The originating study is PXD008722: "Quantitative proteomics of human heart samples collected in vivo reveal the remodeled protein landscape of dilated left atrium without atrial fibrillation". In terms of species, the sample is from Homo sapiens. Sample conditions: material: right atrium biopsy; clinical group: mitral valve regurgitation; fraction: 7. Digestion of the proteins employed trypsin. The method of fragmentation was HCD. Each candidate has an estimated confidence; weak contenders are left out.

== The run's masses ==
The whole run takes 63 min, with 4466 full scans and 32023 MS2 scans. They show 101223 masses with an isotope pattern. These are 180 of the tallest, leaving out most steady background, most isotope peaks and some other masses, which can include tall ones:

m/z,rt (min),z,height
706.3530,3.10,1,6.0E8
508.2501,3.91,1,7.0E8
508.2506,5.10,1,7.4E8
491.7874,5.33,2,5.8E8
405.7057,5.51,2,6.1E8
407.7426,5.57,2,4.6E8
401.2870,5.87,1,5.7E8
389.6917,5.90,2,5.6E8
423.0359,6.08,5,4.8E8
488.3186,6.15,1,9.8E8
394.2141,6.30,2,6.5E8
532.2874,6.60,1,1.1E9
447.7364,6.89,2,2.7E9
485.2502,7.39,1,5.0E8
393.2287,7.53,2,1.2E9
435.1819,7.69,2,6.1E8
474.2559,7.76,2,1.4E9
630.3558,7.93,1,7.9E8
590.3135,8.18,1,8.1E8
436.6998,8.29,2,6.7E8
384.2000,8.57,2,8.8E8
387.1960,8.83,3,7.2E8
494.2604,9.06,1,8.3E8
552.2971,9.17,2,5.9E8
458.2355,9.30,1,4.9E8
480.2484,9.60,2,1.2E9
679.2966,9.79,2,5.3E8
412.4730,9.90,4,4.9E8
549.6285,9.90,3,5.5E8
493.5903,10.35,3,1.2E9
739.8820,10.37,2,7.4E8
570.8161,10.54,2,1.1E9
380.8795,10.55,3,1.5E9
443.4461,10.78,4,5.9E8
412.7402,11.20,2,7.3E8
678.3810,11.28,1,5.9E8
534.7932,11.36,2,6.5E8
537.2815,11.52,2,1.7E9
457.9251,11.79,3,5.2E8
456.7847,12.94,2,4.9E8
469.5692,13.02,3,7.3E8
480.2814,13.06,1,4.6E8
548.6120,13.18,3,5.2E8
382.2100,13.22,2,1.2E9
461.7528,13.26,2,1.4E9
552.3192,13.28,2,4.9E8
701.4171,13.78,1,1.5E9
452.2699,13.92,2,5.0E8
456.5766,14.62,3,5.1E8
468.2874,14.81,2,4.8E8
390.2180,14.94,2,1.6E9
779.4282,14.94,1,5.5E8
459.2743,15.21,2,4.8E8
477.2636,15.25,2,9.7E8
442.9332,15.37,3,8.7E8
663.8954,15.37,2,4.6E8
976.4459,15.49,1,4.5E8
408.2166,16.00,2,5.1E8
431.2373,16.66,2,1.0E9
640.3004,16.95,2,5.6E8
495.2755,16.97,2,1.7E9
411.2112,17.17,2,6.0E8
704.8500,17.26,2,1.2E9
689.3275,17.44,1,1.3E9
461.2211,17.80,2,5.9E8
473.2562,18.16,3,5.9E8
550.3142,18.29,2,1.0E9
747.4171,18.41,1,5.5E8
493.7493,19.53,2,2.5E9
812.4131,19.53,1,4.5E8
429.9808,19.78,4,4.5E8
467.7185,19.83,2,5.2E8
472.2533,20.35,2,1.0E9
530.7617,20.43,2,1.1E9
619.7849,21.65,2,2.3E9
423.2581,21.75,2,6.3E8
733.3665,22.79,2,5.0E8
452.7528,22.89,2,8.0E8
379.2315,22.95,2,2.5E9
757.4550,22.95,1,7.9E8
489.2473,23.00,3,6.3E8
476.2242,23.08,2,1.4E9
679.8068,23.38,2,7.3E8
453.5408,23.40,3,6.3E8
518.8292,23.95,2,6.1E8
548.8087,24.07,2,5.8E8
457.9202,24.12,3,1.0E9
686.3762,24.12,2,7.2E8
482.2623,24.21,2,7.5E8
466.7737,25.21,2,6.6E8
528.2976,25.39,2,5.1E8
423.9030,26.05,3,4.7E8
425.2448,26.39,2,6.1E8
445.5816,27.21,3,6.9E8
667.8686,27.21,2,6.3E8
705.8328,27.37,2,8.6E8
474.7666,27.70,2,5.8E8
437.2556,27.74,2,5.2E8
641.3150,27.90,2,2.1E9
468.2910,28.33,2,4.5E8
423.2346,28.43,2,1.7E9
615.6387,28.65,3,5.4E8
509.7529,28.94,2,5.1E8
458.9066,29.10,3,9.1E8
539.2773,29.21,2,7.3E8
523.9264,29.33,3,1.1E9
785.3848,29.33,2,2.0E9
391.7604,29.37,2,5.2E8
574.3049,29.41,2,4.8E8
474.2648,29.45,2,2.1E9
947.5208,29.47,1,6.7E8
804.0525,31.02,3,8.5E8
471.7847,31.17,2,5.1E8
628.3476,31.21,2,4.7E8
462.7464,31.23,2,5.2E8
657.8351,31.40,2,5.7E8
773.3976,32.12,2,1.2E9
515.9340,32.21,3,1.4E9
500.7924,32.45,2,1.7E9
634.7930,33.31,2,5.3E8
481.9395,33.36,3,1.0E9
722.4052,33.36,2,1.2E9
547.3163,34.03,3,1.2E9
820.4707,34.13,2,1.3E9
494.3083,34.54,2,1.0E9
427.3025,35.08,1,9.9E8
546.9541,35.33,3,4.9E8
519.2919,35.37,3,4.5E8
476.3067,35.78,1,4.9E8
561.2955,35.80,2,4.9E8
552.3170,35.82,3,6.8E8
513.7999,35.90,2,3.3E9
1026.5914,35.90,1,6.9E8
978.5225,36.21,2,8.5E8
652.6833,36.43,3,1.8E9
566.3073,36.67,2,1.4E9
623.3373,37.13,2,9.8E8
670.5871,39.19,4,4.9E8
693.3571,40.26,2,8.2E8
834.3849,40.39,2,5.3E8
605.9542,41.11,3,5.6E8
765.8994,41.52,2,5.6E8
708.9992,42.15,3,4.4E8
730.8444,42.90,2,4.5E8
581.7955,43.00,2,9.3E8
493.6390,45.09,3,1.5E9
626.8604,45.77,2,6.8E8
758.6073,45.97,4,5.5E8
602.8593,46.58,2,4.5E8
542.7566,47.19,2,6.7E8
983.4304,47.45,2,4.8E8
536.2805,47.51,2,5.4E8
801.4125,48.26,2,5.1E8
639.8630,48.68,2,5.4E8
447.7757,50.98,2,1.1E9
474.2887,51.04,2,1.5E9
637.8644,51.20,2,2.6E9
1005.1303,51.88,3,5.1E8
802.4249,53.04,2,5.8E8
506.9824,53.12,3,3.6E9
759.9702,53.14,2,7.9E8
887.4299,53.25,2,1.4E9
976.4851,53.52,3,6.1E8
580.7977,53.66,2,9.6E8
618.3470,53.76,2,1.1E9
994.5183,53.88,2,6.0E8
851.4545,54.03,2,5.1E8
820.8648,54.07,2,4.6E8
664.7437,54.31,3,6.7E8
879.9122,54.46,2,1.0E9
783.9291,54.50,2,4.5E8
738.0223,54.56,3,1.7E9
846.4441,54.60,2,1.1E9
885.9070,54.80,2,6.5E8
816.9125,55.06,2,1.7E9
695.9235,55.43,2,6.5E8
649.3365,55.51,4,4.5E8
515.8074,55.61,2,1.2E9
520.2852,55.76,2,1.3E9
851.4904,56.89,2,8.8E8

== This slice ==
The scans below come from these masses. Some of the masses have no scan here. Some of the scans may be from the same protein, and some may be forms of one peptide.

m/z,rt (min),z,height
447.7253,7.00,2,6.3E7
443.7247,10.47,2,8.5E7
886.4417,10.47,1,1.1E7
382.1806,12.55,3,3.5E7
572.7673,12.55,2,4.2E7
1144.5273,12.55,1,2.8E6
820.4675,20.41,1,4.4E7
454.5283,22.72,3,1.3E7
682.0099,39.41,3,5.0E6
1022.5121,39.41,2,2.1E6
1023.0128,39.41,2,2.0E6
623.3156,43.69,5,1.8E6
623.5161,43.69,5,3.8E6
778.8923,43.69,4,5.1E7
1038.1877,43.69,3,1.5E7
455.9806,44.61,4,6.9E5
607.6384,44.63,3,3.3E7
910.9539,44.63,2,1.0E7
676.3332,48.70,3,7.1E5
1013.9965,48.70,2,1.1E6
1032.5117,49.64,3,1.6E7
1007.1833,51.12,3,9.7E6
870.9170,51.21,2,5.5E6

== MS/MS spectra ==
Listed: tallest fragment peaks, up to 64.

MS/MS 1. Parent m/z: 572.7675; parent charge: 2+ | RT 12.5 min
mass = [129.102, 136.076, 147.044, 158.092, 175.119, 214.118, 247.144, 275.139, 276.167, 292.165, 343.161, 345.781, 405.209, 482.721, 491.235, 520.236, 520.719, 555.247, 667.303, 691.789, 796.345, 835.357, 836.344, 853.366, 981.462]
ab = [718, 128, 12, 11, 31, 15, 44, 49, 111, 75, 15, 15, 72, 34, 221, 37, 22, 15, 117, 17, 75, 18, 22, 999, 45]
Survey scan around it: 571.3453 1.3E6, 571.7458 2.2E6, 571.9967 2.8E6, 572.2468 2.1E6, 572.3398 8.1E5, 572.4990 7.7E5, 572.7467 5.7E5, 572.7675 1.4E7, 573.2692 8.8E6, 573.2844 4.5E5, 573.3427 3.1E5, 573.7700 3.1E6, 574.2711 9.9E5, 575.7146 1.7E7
Peptide: YKGEFDETR - 99%
Fragment annotation:
136.076	imm. Y
158.092	y1-17
175.119	y1
275.139	b2-17
276.167	y2
292.165	b2
405.209	y3
482.721	y8-17^2+
491.235	y8^2+
520.236	y4
667.303	y5
796.345	y6
835.357	y7-18
836.344	y7-17
853.366	y7
981.462	y8

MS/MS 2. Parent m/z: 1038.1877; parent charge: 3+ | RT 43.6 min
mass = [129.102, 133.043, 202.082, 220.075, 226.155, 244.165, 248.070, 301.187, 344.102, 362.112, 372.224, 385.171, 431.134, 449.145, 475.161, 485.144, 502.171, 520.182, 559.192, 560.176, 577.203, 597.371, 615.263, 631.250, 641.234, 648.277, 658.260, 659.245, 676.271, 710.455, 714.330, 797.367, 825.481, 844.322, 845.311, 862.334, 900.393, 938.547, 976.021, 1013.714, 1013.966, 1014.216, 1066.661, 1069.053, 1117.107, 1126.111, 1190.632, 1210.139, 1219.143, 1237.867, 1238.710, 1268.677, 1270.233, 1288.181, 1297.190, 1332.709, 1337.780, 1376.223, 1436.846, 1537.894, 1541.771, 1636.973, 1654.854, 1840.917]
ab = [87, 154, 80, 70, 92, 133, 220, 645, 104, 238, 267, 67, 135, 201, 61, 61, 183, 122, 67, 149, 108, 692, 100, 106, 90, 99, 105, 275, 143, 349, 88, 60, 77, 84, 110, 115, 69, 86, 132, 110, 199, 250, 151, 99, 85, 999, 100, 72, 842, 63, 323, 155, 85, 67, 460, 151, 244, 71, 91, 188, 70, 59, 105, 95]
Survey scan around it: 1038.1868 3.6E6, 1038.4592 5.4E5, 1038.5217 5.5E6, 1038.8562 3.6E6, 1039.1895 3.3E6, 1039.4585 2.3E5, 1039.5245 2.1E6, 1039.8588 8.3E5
Peptide: C(cam)SNSAGVGEPSEATEVTVVGDKLDIPKAPGK - 98%
Fragment annotation:
129.102	y1-18
133.043	a1
202.082	internal-SN
220.075	a2
226.155	internal-PK
248.070	b2
301.187	y3
344.102	b3-18
362.112	b3
372.224	y4
385.171	internal-PSEA
431.134	b4-18
449.145	b4
502.171	b5-18
520.182	b5
559.192	b6-18
560.176	b6-17
577.203	b6
597.371	y6
615.263	internal-PSEATE
648.277	a7
658.260	b7-18
659.245	b7-17
676.271	b7
710.455	y7
825.481	y8
844.322	b9-18
845.311	b9-17
862.334	b9
1066.661	y10
1117.107	y22-18^2+
1126.111	y22^2+
1190.632	y23^2+
1210.139	y24-18^2+
1219.143	y24^2+
1238.710	y12
1268.677	y25^2+
1288.181	y26-18^2+
1297.190	y26^2+
1332.709	y27^2+
1337.780	y13
1376.223	y28^2+
1436.846	y14
1537.894	y15
1636.973	y16

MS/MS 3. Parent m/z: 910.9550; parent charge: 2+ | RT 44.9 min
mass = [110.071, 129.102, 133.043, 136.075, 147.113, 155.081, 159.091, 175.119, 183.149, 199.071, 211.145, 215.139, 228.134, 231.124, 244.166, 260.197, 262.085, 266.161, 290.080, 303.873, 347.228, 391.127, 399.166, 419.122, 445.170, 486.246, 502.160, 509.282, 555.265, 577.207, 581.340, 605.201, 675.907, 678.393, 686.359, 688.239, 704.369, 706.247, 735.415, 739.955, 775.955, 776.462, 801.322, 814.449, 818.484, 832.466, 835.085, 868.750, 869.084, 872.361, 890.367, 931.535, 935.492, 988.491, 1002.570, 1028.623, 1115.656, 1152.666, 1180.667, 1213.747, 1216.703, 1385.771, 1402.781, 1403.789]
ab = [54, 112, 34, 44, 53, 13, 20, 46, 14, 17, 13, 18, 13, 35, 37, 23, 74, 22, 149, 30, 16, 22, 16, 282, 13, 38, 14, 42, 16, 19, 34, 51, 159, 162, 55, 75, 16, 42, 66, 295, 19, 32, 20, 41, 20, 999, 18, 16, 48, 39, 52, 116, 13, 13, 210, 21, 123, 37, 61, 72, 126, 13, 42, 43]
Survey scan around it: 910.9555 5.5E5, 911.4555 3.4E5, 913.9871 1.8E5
Peptide: C(cam)EEWTIAVPGPPHSLK - 99%
Fragment annotation:
110.071	imm. H
129.102	y1-18
133.043	a1
147.113	y1
155.081	internal-PG
159.091	imm. W
215.139	internal-TI
260.197	y2
262.085	a2
290.080	b2
347.228	y3
391.127	a3
419.122	b3
445.170	internal-EEW
486.246	internal-PGPPH
577.207	a4
581.340	y5
605.201	b4
678.393	y6
688.239	b5-18
706.247	b5
735.415	y7
801.322	b6-18
814.449	y8-18
832.466	y8
872.361	b7-18
890.367	b7
931.535	y9
1002.570	y10
1115.656	y11
1216.703	y12
1402.781	y13
1403.789	y13 M+1

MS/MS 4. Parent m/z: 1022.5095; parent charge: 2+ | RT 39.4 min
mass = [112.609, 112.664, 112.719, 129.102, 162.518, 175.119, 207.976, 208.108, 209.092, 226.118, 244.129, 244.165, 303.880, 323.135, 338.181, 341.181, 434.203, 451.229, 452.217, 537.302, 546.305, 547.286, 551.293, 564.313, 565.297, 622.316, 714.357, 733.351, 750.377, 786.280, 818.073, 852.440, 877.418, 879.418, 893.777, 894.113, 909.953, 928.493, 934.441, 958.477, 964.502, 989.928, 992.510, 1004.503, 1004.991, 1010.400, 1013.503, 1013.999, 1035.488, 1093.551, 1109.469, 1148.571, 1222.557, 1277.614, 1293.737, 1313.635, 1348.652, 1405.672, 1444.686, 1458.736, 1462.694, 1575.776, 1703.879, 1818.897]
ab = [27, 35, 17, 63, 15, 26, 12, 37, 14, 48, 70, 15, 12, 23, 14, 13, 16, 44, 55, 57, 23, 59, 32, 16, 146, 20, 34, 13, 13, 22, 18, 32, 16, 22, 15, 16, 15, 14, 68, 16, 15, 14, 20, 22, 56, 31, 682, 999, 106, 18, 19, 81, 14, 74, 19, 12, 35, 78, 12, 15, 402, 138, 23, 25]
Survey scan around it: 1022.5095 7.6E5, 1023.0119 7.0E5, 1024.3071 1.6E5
Peptide: QPDKIGGAEITGYYVNYR - 99%
Fragment annotation:
175.119	y1
208.108	b2-18
209.092	b2-17
226.118	b2
244.129	internal-DK
323.135	b3-18
338.181	y2
341.181	internal-PDK
451.229	b4-18
551.293	y4
564.313	b5-18
565.297	b5-17
622.316	b6-17
714.357	y5
750.377	b8-17
852.440	y15^2+
877.418	y6
879.418	b9-17
909.953	y16^2+
934.441	y7
958.477	y17^2+
992.510	b10-17
1013.503	p-18^2+
1013.999	p-17^2+
1035.488	y8
1093.551	b11-17
1148.571	y9
1277.614	y10
1313.635	b13-17
1348.652	y11
1405.672	y12
1444.686	y13-18
1462.694	y13
1575.776	y14
1703.879	y15
1818.897	y16

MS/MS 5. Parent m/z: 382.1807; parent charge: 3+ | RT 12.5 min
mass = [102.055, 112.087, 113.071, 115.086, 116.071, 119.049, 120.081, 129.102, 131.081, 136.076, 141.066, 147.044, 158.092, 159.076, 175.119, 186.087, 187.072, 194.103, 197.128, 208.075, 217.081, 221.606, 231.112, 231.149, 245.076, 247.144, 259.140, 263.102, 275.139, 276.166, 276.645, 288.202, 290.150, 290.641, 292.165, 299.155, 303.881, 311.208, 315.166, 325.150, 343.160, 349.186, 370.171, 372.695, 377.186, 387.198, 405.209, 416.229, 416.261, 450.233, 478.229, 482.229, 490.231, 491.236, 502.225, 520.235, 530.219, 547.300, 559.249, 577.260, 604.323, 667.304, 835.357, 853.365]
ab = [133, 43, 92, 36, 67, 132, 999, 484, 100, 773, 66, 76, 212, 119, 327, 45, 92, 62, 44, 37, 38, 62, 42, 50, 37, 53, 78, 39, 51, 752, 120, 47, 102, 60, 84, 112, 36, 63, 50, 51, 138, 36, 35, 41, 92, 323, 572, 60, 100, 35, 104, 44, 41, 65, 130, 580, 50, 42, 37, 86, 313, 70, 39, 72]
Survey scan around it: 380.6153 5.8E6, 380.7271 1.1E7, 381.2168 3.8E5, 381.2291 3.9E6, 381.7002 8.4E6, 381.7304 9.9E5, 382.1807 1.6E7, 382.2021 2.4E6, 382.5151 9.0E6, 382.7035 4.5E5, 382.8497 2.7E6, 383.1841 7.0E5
The same neutral mass as scan 1, in a different charge state and at about the same time. Shared peaks include scan 1's b2, y1, y2, y3, y4, y5, y7 and y8^2+.
Peptide: YKGEFDETR - 99%
Fragment annotation:
102.055	imm. E
112.087	imm. R-17
120.081	imm. F
136.076	imm. Y
158.092	y1-17
159.076	internal-GE-28
175.119	y1
187.072	internal-GE
194.103	y3-18^2+
217.081	internal-DE-28
245.076	internal-DE
259.140	y2-17
263.102	internal-FD
275.139	b2-17
276.166	y2
292.165	b2
315.166	internal-KGE
325.150	y5-18^2+
349.186	b3
387.198	y3-18
405.209	y3
450.233	a4
478.229	b4
482.229	y8-18^2+
491.236	y8^2+
502.225	y4-18
520.235	y4
667.304	y5
835.357	y7-18
853.365	y7

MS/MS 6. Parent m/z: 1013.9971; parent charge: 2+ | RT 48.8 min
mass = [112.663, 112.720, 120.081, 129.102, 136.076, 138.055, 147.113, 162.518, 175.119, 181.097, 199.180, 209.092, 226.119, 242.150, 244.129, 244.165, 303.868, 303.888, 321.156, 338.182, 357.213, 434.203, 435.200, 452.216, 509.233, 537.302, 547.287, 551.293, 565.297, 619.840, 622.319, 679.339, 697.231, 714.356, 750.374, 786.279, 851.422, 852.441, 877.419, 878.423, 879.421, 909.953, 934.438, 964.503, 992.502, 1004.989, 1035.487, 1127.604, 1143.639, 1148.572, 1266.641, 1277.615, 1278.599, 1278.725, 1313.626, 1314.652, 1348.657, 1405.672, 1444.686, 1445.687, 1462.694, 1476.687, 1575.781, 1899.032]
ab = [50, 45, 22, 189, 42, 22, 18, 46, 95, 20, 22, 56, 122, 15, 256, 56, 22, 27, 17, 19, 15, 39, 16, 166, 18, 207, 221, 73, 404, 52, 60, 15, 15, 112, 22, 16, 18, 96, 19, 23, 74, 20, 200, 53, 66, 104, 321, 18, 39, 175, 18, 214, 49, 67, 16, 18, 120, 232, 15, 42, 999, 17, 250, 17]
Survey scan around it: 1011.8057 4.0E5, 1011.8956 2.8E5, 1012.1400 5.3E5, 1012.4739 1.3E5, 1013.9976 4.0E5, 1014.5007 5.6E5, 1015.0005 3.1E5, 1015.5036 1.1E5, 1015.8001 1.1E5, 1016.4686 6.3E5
Compared with scan 4, the neutral mass is about 17.02 Da lighter. Recurring here: scan 4's y8, y9, y10, y11, y12, y13, y15^2+ and y16^2+. Moved by the same mass: that scan's b2 to 209.092.
Peptide: (pyro)-QPDKIGGAEITGYYVNYR - 99%
Fragment annotation:
136.076	imm. Y
175.119	y1
181.097	a2
209.092	b2
244.129	internal-DK
321.156	y2-17
338.182	y2
357.213	internal-DKI
434.203	b4-18
435.200	y3-17
452.216	b4
537.302	a5
551.293	y4
565.297	b5
622.319	b6
679.339	b7
714.356	y5
750.374	b8
851.422	a9
852.441	y15^2+
877.419	y6
879.421	b9
909.953	y16^2+
934.438	y7
964.503	a10
992.502	b10
1004.989	p-18^2+
1035.487	y8
1148.572	y9
1277.615	y10
1313.626	b13
1348.657	y11
1405.672	y12
1444.686	y13-18
1462.694	y13
1476.687	b14
1575.781	b15

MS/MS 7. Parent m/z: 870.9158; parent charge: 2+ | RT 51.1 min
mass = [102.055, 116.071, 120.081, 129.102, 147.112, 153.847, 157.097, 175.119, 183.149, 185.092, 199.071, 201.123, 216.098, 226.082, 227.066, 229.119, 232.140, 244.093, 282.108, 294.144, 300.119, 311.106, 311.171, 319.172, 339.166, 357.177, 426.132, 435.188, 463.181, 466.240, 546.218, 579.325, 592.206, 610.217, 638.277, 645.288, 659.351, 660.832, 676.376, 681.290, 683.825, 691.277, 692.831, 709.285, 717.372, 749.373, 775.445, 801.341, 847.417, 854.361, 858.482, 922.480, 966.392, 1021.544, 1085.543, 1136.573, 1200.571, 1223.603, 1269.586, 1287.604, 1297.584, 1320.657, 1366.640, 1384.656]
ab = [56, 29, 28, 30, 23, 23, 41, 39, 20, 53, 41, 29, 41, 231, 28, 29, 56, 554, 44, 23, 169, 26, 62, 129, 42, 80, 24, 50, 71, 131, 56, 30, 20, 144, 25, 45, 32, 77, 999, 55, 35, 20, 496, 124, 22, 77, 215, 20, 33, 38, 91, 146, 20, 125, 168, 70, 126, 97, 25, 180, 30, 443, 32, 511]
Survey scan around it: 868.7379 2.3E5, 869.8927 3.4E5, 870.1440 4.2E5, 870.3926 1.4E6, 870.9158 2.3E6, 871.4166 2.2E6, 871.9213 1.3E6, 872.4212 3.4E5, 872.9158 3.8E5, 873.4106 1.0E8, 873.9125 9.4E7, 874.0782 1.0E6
Peptide: ENLPSDYM(ox)VPIFSGR - 99%
Fragment annotation:
102.055	a1
120.081	imm. F
157.097	internal-PS-28
175.119	y1
185.092	internal-PS
216.098	a2
226.082	b2-18
227.066	b2-17
232.140	y2
244.093	b2
282.108	internal-PSD-18
300.119	internal-PSD
311.106	internal-YM(ox)
319.172	y3
339.166	b3-18
357.177	b3
426.132	internal-DYM(ox)
463.181	internal-PSDY
466.240	y4
579.325	y5
610.217	internal-PSDYM(ox)
638.277	b6-18
659.351	y6-17
660.832	y12-64^2+
676.376	y6
683.825	y12-18^2+
692.831	y12^2+
709.285	internal-PSDYM(ox)V
717.372	y13-64^2+
749.373	y13^2+
775.445	y7
801.341	b7-18
858.482	y8-64
922.480	y8
966.392	b8
1021.544	y9-64
1085.543	y9
1136.573	y10-64
1200.571	y10
1223.603	y11-64
1269.586	y11-18
1287.604	y11
1320.657	y12-64
1366.640	y12-18
1384.656	y12

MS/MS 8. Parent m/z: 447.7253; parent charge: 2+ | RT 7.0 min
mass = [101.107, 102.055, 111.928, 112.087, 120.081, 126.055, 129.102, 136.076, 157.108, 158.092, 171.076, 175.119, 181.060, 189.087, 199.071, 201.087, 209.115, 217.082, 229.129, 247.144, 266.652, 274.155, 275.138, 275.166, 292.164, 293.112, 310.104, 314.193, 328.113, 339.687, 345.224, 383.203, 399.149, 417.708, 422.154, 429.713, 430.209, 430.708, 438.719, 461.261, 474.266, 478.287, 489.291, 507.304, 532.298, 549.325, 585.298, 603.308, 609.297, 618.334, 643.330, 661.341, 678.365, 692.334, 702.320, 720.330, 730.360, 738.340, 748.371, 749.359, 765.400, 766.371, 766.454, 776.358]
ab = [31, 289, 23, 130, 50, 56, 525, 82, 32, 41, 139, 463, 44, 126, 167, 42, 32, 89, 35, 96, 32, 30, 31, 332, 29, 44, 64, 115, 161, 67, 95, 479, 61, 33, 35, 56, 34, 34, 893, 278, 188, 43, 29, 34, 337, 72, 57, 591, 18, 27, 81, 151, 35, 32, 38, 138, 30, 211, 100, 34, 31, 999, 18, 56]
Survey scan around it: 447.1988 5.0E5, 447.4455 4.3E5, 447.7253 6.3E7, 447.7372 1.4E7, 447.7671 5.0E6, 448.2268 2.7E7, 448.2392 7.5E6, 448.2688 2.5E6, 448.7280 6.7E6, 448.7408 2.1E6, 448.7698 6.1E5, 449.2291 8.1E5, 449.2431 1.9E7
Peptide: ESEAFRR - 99%
Fragment annotation:
102.055	a1
112.087	imm. R-17
120.081	imm. F
157.108	y1-18
158.092	y1-17
175.119	y1
189.087	a2
199.071	b2-18
201.087	internal-EA
217.082	b2
266.652	y4-17^2+
275.166	y4^2+
314.193	y2-17
328.113	b3-18
339.687	y5^2+
383.203	y6^2+
399.149	b4-18
438.719	p-18^2+
461.261	y3-17
478.287	y3
532.298	y4-17
549.325	y4
661.341	y5-17
678.365	y5
692.334	a6
702.320	b6-18
720.330	b6
748.371	y6-17
765.400	y6
Further peaks fit a co-eluting peptide: KYEEVAR/2 at m/z 447.74, with b2 292.164, y3 345.224, y4 474.266, y5 603.308, y6 766.371

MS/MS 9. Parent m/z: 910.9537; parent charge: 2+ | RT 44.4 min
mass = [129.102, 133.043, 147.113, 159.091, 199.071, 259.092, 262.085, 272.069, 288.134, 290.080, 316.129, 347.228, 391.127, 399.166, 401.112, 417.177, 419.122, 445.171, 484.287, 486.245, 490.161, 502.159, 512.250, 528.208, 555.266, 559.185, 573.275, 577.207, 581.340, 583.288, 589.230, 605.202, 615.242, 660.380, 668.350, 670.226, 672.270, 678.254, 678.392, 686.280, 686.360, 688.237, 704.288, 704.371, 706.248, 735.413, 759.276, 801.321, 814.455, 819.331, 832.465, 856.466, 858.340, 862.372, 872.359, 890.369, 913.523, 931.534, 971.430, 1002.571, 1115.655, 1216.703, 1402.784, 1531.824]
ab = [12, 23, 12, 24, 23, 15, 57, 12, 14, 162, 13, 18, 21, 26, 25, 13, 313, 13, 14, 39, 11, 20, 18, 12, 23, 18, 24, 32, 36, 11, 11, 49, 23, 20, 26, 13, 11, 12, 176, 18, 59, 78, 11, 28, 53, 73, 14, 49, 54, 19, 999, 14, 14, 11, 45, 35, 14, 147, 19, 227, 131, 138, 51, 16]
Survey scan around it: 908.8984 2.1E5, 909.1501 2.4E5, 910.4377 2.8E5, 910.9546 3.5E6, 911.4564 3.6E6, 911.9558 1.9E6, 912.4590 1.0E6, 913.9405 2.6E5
Same precursor as scan 3. Shared peaks include that scan's y6, y7, y8, y9, y10, y11, y12 and y13.
Peptide: C(cam)EEWTIAVPGPPHSLK - 99%
Fragment annotation:
129.102	y1-18
133.043	a1
147.113	y1
159.091	imm. W
259.092	internal-EE
262.085	a2
272.069	b2-18
288.134	internal-WT
290.080	b2
316.129	internal-EW
347.228	y3
391.127	a3
399.166	internal-EWT-18
401.112	b3-18
417.177	internal-EWT
419.122	b3
445.171	internal-EEW
484.287	y4
486.245	internal-PGPPH
573.275	internal-PGPPHS
577.207	a4
581.340	y5
605.202	b4
660.380	y6-18
678.254	a5
678.392	y6
688.237	b5-18
706.248	b5
735.413	y7
801.321	b6-18
814.455	y8-18
819.331	b6
832.465	y8
862.372	a7
872.359	b7-18
890.369	b7
913.523	y9-18
931.534	y9
971.430	b8-18
1002.571	y10
1115.655	y11
1216.703	y12
1402.784	y13
1531.824	y14

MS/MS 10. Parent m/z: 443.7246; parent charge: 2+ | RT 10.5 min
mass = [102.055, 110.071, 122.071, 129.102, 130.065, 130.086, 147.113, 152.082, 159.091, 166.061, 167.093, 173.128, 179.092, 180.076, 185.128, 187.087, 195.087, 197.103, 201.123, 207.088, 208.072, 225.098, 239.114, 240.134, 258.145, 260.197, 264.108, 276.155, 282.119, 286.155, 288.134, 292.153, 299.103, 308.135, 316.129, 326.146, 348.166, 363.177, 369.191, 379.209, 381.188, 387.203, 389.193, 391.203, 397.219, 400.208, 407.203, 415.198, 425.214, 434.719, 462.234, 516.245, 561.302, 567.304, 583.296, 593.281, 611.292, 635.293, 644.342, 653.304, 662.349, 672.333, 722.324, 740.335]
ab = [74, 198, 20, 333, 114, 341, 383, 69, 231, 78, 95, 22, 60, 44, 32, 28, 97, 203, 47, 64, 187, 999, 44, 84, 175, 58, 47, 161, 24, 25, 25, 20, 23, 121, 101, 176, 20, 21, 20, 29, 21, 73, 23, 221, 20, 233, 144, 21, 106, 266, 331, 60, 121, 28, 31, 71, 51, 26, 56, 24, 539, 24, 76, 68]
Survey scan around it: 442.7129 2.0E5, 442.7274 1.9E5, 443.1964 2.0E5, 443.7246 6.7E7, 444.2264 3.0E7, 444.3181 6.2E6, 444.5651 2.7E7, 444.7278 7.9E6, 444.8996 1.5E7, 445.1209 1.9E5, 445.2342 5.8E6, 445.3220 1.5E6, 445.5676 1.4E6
Peptide: SHTVWEK - 99%
Fragment annotation:
102.055	imm. E
110.071	imm. H
129.102	y1-18
130.086	y1-17
147.113	y1
159.091	imm. W
173.128	internal-TV-28
197.103	a2
201.123	internal-TV
207.088	b2-18
225.098	b2
239.114	internal-HT
258.145	y2-18
276.155	y2
286.155	internal-VW
288.134	internal-WE-28
308.135	b3-18
316.129	internal-WE
326.146	b3
369.191	internal-TVW-18
387.203	internal-TVW
391.203	y6-18^2+
397.219	a4
400.208	y6^2+
407.203	b4-18
415.198	internal-VWE
425.214	b4
434.719	p-18^2+
462.234	y3
516.245	internal-TVWE
561.302	y4
583.296	a5
593.281	b5-18
611.292	b5
644.342	y5-18
662.349	y5
722.324	b6-18
740.335	b6

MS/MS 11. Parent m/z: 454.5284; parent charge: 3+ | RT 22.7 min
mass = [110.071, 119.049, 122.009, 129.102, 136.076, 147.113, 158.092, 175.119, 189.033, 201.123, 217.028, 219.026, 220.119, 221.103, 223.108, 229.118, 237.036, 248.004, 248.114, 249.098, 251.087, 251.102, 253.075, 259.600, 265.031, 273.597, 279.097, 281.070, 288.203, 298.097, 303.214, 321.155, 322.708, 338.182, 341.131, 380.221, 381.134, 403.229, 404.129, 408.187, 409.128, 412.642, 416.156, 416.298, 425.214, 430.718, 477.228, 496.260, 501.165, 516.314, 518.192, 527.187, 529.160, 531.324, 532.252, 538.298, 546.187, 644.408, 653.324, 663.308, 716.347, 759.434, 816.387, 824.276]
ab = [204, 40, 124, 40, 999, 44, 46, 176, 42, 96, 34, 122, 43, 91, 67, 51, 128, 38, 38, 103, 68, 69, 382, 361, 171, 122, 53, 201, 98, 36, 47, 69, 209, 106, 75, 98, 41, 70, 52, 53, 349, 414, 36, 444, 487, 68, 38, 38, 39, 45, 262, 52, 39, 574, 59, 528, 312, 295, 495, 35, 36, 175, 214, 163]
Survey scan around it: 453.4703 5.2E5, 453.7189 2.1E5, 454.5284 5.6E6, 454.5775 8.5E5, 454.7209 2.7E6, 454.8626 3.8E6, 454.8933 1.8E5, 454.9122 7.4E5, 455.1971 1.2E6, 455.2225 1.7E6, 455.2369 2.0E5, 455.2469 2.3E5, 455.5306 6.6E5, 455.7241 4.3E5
Peptide: C(cam)HQ(-nh3)HYDLSYR - 75% / something unlisted - 25%
Fragment annotation:
110.071	imm. H
136.076	imm. Y
158.092	y1-17
175.119	y1
201.123	internal-LS
221.103	internal-HQ(-nh3)-28
223.108	internal-SY-28
229.118	internal-DL
249.098	internal-HQ(-nh3)
251.102	internal-SY
273.597	b4^2+
279.097	internal-YD
298.097	b2
321.155	y2-17
338.182	y2
381.134	a3
404.129	b6-17^2+
408.187	y3-17
409.128	b3
412.642	b6^2+
416.156	internal-HYD
425.214	y3
477.228	y7^2+
518.192	a4
527.187	internal-Q(-nh3)HYD
529.160	b4-17
538.298	y4
546.187	b4
653.324	y5
816.387	y6
824.276	b6

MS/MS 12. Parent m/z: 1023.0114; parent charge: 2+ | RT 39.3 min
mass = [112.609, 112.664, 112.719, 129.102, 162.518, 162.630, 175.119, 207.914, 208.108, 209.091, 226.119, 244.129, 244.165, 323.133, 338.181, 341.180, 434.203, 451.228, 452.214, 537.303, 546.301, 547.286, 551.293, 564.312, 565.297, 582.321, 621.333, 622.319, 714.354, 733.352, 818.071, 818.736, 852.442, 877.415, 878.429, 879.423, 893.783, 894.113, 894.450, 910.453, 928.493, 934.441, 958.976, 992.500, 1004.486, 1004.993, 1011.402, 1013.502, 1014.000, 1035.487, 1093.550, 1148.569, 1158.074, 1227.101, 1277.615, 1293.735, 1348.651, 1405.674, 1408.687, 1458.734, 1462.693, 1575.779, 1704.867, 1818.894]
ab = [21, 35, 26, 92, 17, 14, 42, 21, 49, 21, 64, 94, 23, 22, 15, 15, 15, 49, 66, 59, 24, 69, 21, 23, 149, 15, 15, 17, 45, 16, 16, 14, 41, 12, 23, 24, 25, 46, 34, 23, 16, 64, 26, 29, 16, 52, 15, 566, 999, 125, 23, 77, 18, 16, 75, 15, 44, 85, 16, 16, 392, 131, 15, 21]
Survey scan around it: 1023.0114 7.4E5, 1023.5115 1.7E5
Peptide: QPDKIGGAEITGYYVNYR as its M+1 isotope - 99%
Fragment annotation:
175.119	y1
208.108	b2-18
209.091	b2-17
226.119	b2
244.129	internal-DK
323.133	b3-18
338.181	y2
341.180	internal-PDK
451.228	b4-18
452.214	b4-17
551.293	y4
564.312	b5-18
565.297	b5-17
582.321	b5
621.333	b6-18
622.319	b6-17
714.354	y5
852.442	y15^2+
877.415	y6
878.429	b9-18
879.423	b9-17
934.441	y7
992.500	b10-17
1013.502	p-18^2+
1014.000	p-17^2+
1035.487	y8
1093.550	b11-17
1148.569	y9
1277.615	y10
1348.651	y11
1405.674	y12
1462.693	y13
1575.779	y14
1818.894	y16

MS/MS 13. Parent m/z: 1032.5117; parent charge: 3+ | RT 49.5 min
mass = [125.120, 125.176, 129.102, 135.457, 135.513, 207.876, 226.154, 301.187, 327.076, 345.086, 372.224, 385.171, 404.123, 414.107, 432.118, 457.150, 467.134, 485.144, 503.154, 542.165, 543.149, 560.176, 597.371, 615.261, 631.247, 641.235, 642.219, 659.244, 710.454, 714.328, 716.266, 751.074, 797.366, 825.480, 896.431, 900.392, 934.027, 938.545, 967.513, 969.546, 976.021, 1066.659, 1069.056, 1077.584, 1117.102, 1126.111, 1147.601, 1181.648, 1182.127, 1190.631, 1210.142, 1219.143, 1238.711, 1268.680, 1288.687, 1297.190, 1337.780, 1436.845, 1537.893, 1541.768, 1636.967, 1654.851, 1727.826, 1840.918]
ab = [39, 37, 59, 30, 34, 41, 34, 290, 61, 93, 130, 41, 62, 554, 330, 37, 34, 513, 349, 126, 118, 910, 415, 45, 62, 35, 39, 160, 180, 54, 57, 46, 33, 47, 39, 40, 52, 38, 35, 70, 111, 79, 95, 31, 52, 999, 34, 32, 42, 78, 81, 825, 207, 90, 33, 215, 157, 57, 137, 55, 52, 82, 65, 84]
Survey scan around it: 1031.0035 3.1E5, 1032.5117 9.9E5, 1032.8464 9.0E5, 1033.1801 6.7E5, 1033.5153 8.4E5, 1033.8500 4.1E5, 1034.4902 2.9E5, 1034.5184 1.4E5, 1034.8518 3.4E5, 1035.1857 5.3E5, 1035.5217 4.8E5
Compared with scan 2, the neutral mass is about 17.03 Da lighter. Shared peaks include scan 2's y14, y15, y16, y22^2+, y23^2+, y24^2+, y25^2+ and y26^2+. Shifted by that mass: that scan's b3 to 345.086, b4 to 432.118, b5 to 503.154, b6 to 560.176, b7 to 659.244.
Peptide: C(pyrocam)SNSAGVGEPSEATEVTVVGDKLDIPKAPGK - 70% / something unlisted - 30%
Fragment annotation:
129.102	y1-18
226.154	internal-PK
301.187	y3
327.076	b3-18
345.086	b3
372.224	y4
385.171	internal-PSEA
404.123	a4
414.107	b4-18
432.118	b4
485.144	b5-18
503.154	b5
542.165	b6-18
543.149	b6-17
560.176	b6
597.371	y6
615.261	internal-PSEATE
631.247	a7
641.235	b7-18
642.219	b7-17
659.244	b7
710.454	y7
716.266	b8
825.480	y8
934.027	y18^2+
969.546	y19^2+
1066.659	y10
1077.584	y21^2+
1117.102	y22-18^2+
1126.111	y22^2+
1182.127	y23-17^2+
1190.631	y23^2+
1210.142	y24-18^2+
1219.143	y24^2+
1238.711	y12
1268.680	y25^2+
1297.190	y26^2+
1337.780	y13
1436.845	y14
1537.893	y15
1636.967	y16

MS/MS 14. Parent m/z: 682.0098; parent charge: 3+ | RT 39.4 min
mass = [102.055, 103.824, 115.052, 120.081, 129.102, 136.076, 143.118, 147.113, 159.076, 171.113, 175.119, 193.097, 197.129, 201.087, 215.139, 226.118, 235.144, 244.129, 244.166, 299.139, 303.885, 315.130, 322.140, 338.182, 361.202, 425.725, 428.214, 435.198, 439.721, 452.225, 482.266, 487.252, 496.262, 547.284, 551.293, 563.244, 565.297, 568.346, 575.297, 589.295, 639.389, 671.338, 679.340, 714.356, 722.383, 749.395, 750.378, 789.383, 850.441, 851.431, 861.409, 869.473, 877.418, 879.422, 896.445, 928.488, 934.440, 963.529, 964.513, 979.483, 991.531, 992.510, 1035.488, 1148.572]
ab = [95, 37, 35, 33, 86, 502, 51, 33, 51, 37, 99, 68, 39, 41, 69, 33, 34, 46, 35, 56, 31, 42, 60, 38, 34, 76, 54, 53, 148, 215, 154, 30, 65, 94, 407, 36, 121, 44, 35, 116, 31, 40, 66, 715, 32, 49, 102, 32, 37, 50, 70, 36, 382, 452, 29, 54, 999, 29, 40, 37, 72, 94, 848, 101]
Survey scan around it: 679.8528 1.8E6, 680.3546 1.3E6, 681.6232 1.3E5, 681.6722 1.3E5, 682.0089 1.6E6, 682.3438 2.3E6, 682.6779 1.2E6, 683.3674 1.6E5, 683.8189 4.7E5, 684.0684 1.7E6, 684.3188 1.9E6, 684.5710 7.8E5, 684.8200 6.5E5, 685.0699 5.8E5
Same neutral mass as scan 4, in a different charge state and at about the same time. Recurring here: scan 4's y1, y2, y4, y5, y6, y7, y8 and y9.
Peptide: QPDKIGGAEITGYYVNYR - 99%
Fragment annotation:
102.055	imm. E
115.052	internal-GG
136.076	imm. Y
143.118	internal-IG-28
159.076	internal-TG
171.113	internal-IG
175.119	y1
197.129	internal-IT-18
201.087	internal-AE
215.139	internal-IT
226.118	b2
244.129	internal-DK
315.130	internal-GGAE
322.140	internal-TGY
338.182	y2
435.198	y3-17
439.721	b9-18^2+
452.225	y3
496.262	b10-18^2+
547.284	b11-17^2+
551.293	y4
565.297	b5-17
575.297	b12-18^2+
679.340	b7-17
714.356	y5
749.395	b8-18
750.378	b8-17
877.418	y6
879.422	b9-17
896.445	b9
934.440	y7
992.510	b10-17
1035.488	y8
1148.572	y9

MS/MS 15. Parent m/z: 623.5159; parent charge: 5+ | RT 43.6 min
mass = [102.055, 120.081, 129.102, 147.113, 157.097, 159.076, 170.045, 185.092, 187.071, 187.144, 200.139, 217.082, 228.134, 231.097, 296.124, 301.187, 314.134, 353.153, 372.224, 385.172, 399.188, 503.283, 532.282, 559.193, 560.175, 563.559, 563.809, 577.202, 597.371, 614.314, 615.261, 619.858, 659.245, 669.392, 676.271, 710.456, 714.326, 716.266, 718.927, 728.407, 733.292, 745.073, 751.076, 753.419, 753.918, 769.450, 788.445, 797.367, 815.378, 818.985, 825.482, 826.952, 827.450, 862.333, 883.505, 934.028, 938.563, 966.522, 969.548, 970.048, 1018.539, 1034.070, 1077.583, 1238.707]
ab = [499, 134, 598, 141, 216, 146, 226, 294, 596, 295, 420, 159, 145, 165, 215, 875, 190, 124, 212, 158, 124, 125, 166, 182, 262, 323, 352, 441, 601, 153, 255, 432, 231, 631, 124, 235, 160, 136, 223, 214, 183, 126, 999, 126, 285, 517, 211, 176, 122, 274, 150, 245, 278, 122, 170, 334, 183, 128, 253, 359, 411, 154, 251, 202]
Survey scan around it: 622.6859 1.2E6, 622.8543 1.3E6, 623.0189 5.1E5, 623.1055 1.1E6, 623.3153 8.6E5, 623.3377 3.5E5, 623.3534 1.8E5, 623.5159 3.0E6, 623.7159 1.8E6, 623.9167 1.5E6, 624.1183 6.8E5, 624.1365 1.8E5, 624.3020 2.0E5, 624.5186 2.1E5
Peptide: C(cam)SNSAGVGEPSEATEVTVVGDKLDIPKAPGK as its M+1 isotope - 99%
Fragment annotation:
102.055	imm. E
129.102	y1-18
147.113	y1
157.097	internal-GV
159.076	internal-SA
185.092	internal-PS
187.071	internal-GE
200.139	internal-KA
217.082	internal-SE
228.134	internal-AGV
231.097	internal-TE
296.124	internal-EPS-18
301.187	y3
314.134	internal-EPS
372.224	y4
385.172	internal-PSEA
559.193	b6-18
560.175	b6-17
577.202	b6
597.371	y6
615.261	internal-PSEATE
619.858	y12^2+
659.245	b7-17
669.392	y13^2+
676.271	b7
710.456	y7
716.266	b8-17
718.927	y14^2+
733.292	b8
751.076	y22^3+
769.450	y15^2+
818.985	y16^2+
825.482	y8
862.333	b9
883.505	y17^2+
934.028	y18^2+
938.563	y9
969.548	y19^2+
970.048	y19^2+ M+1
1034.070	y20^2+
1077.583	y21^2+
1238.707	y12

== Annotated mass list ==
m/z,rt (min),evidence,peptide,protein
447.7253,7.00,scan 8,ESEAFRR,MYOM1
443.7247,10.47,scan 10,SHTVWEK,MYOM1
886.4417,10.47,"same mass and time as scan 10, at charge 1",SHTVWEK,MYOM1
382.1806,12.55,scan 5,YKGEFDETR,MYOM1
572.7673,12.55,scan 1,YKGEFDETR,MYOM1
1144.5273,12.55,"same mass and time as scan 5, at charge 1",YKGEFDETR,MYOM1
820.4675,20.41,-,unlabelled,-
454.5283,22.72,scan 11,C(cam)HQ(-nh3)HYDLSYR (uncertain),"MYOM1, if the peptide is right"
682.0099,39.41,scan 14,QPDKIGGAEITGYYVNYR,MYOM1
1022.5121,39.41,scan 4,QPDKIGGAEITGYYVNYR,MYOM1
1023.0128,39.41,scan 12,QPDKIGGAEITGYYVNYR as its M+1 isotope,MYOM1
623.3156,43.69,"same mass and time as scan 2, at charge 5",C(cam)SNSAGVGEPSEATEVTVVGDKLDIPKAPGK,MYOM1
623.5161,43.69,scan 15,C(cam)SNSAGVGEPSEATEVTVVGDKLDIPKAPGK as its M+1 isotope,MYOM1
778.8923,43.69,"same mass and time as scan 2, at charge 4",C(cam)SNSAGVGEPSEATEVTVVGDKLDIPKAPGK,MYOM1
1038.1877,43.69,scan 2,C(cam)SNSAGVGEPSEATEVTVVGDKLDIPKAPGK,MYOM1
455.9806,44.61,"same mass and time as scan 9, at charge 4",C(cam)EEWTIAVPGPPHSLK,MYOM1
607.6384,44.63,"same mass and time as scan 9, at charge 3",C(cam)EEWTIAVPGPPHSLK,MYOM1
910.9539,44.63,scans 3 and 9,C(cam)EEWTIAVPGPPHSLK,MYOM1
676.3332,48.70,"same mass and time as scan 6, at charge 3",(pyro)-QPDKIGGAEITGYYVNYR,MYOM1
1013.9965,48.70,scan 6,(pyro)-QPDKIGGAEITGYYVNYR,MYOM1
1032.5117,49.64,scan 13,C(pyrocam)SNSAGVGEPSEATEVTVVGDKLDIPKAPGK (uncertain),"MYOM1, if the peptide is right"
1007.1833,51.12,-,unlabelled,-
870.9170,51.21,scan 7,ENLPSDYM(ox)VPIFSGR,MYOM1

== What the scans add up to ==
- Scans 1, 2, 3, 4, 5, 6, 7, 8, 9, 10, 12, 14 and 15: 7 peptides of Myomesin-1 (MYOM1, P52179). These scans cover residues 57-63, 130-144, 285-291, 372-380, 714-744, 956-973 and 1031-1046 of its 1685 residues. Scans 11 and 13 may belong here too.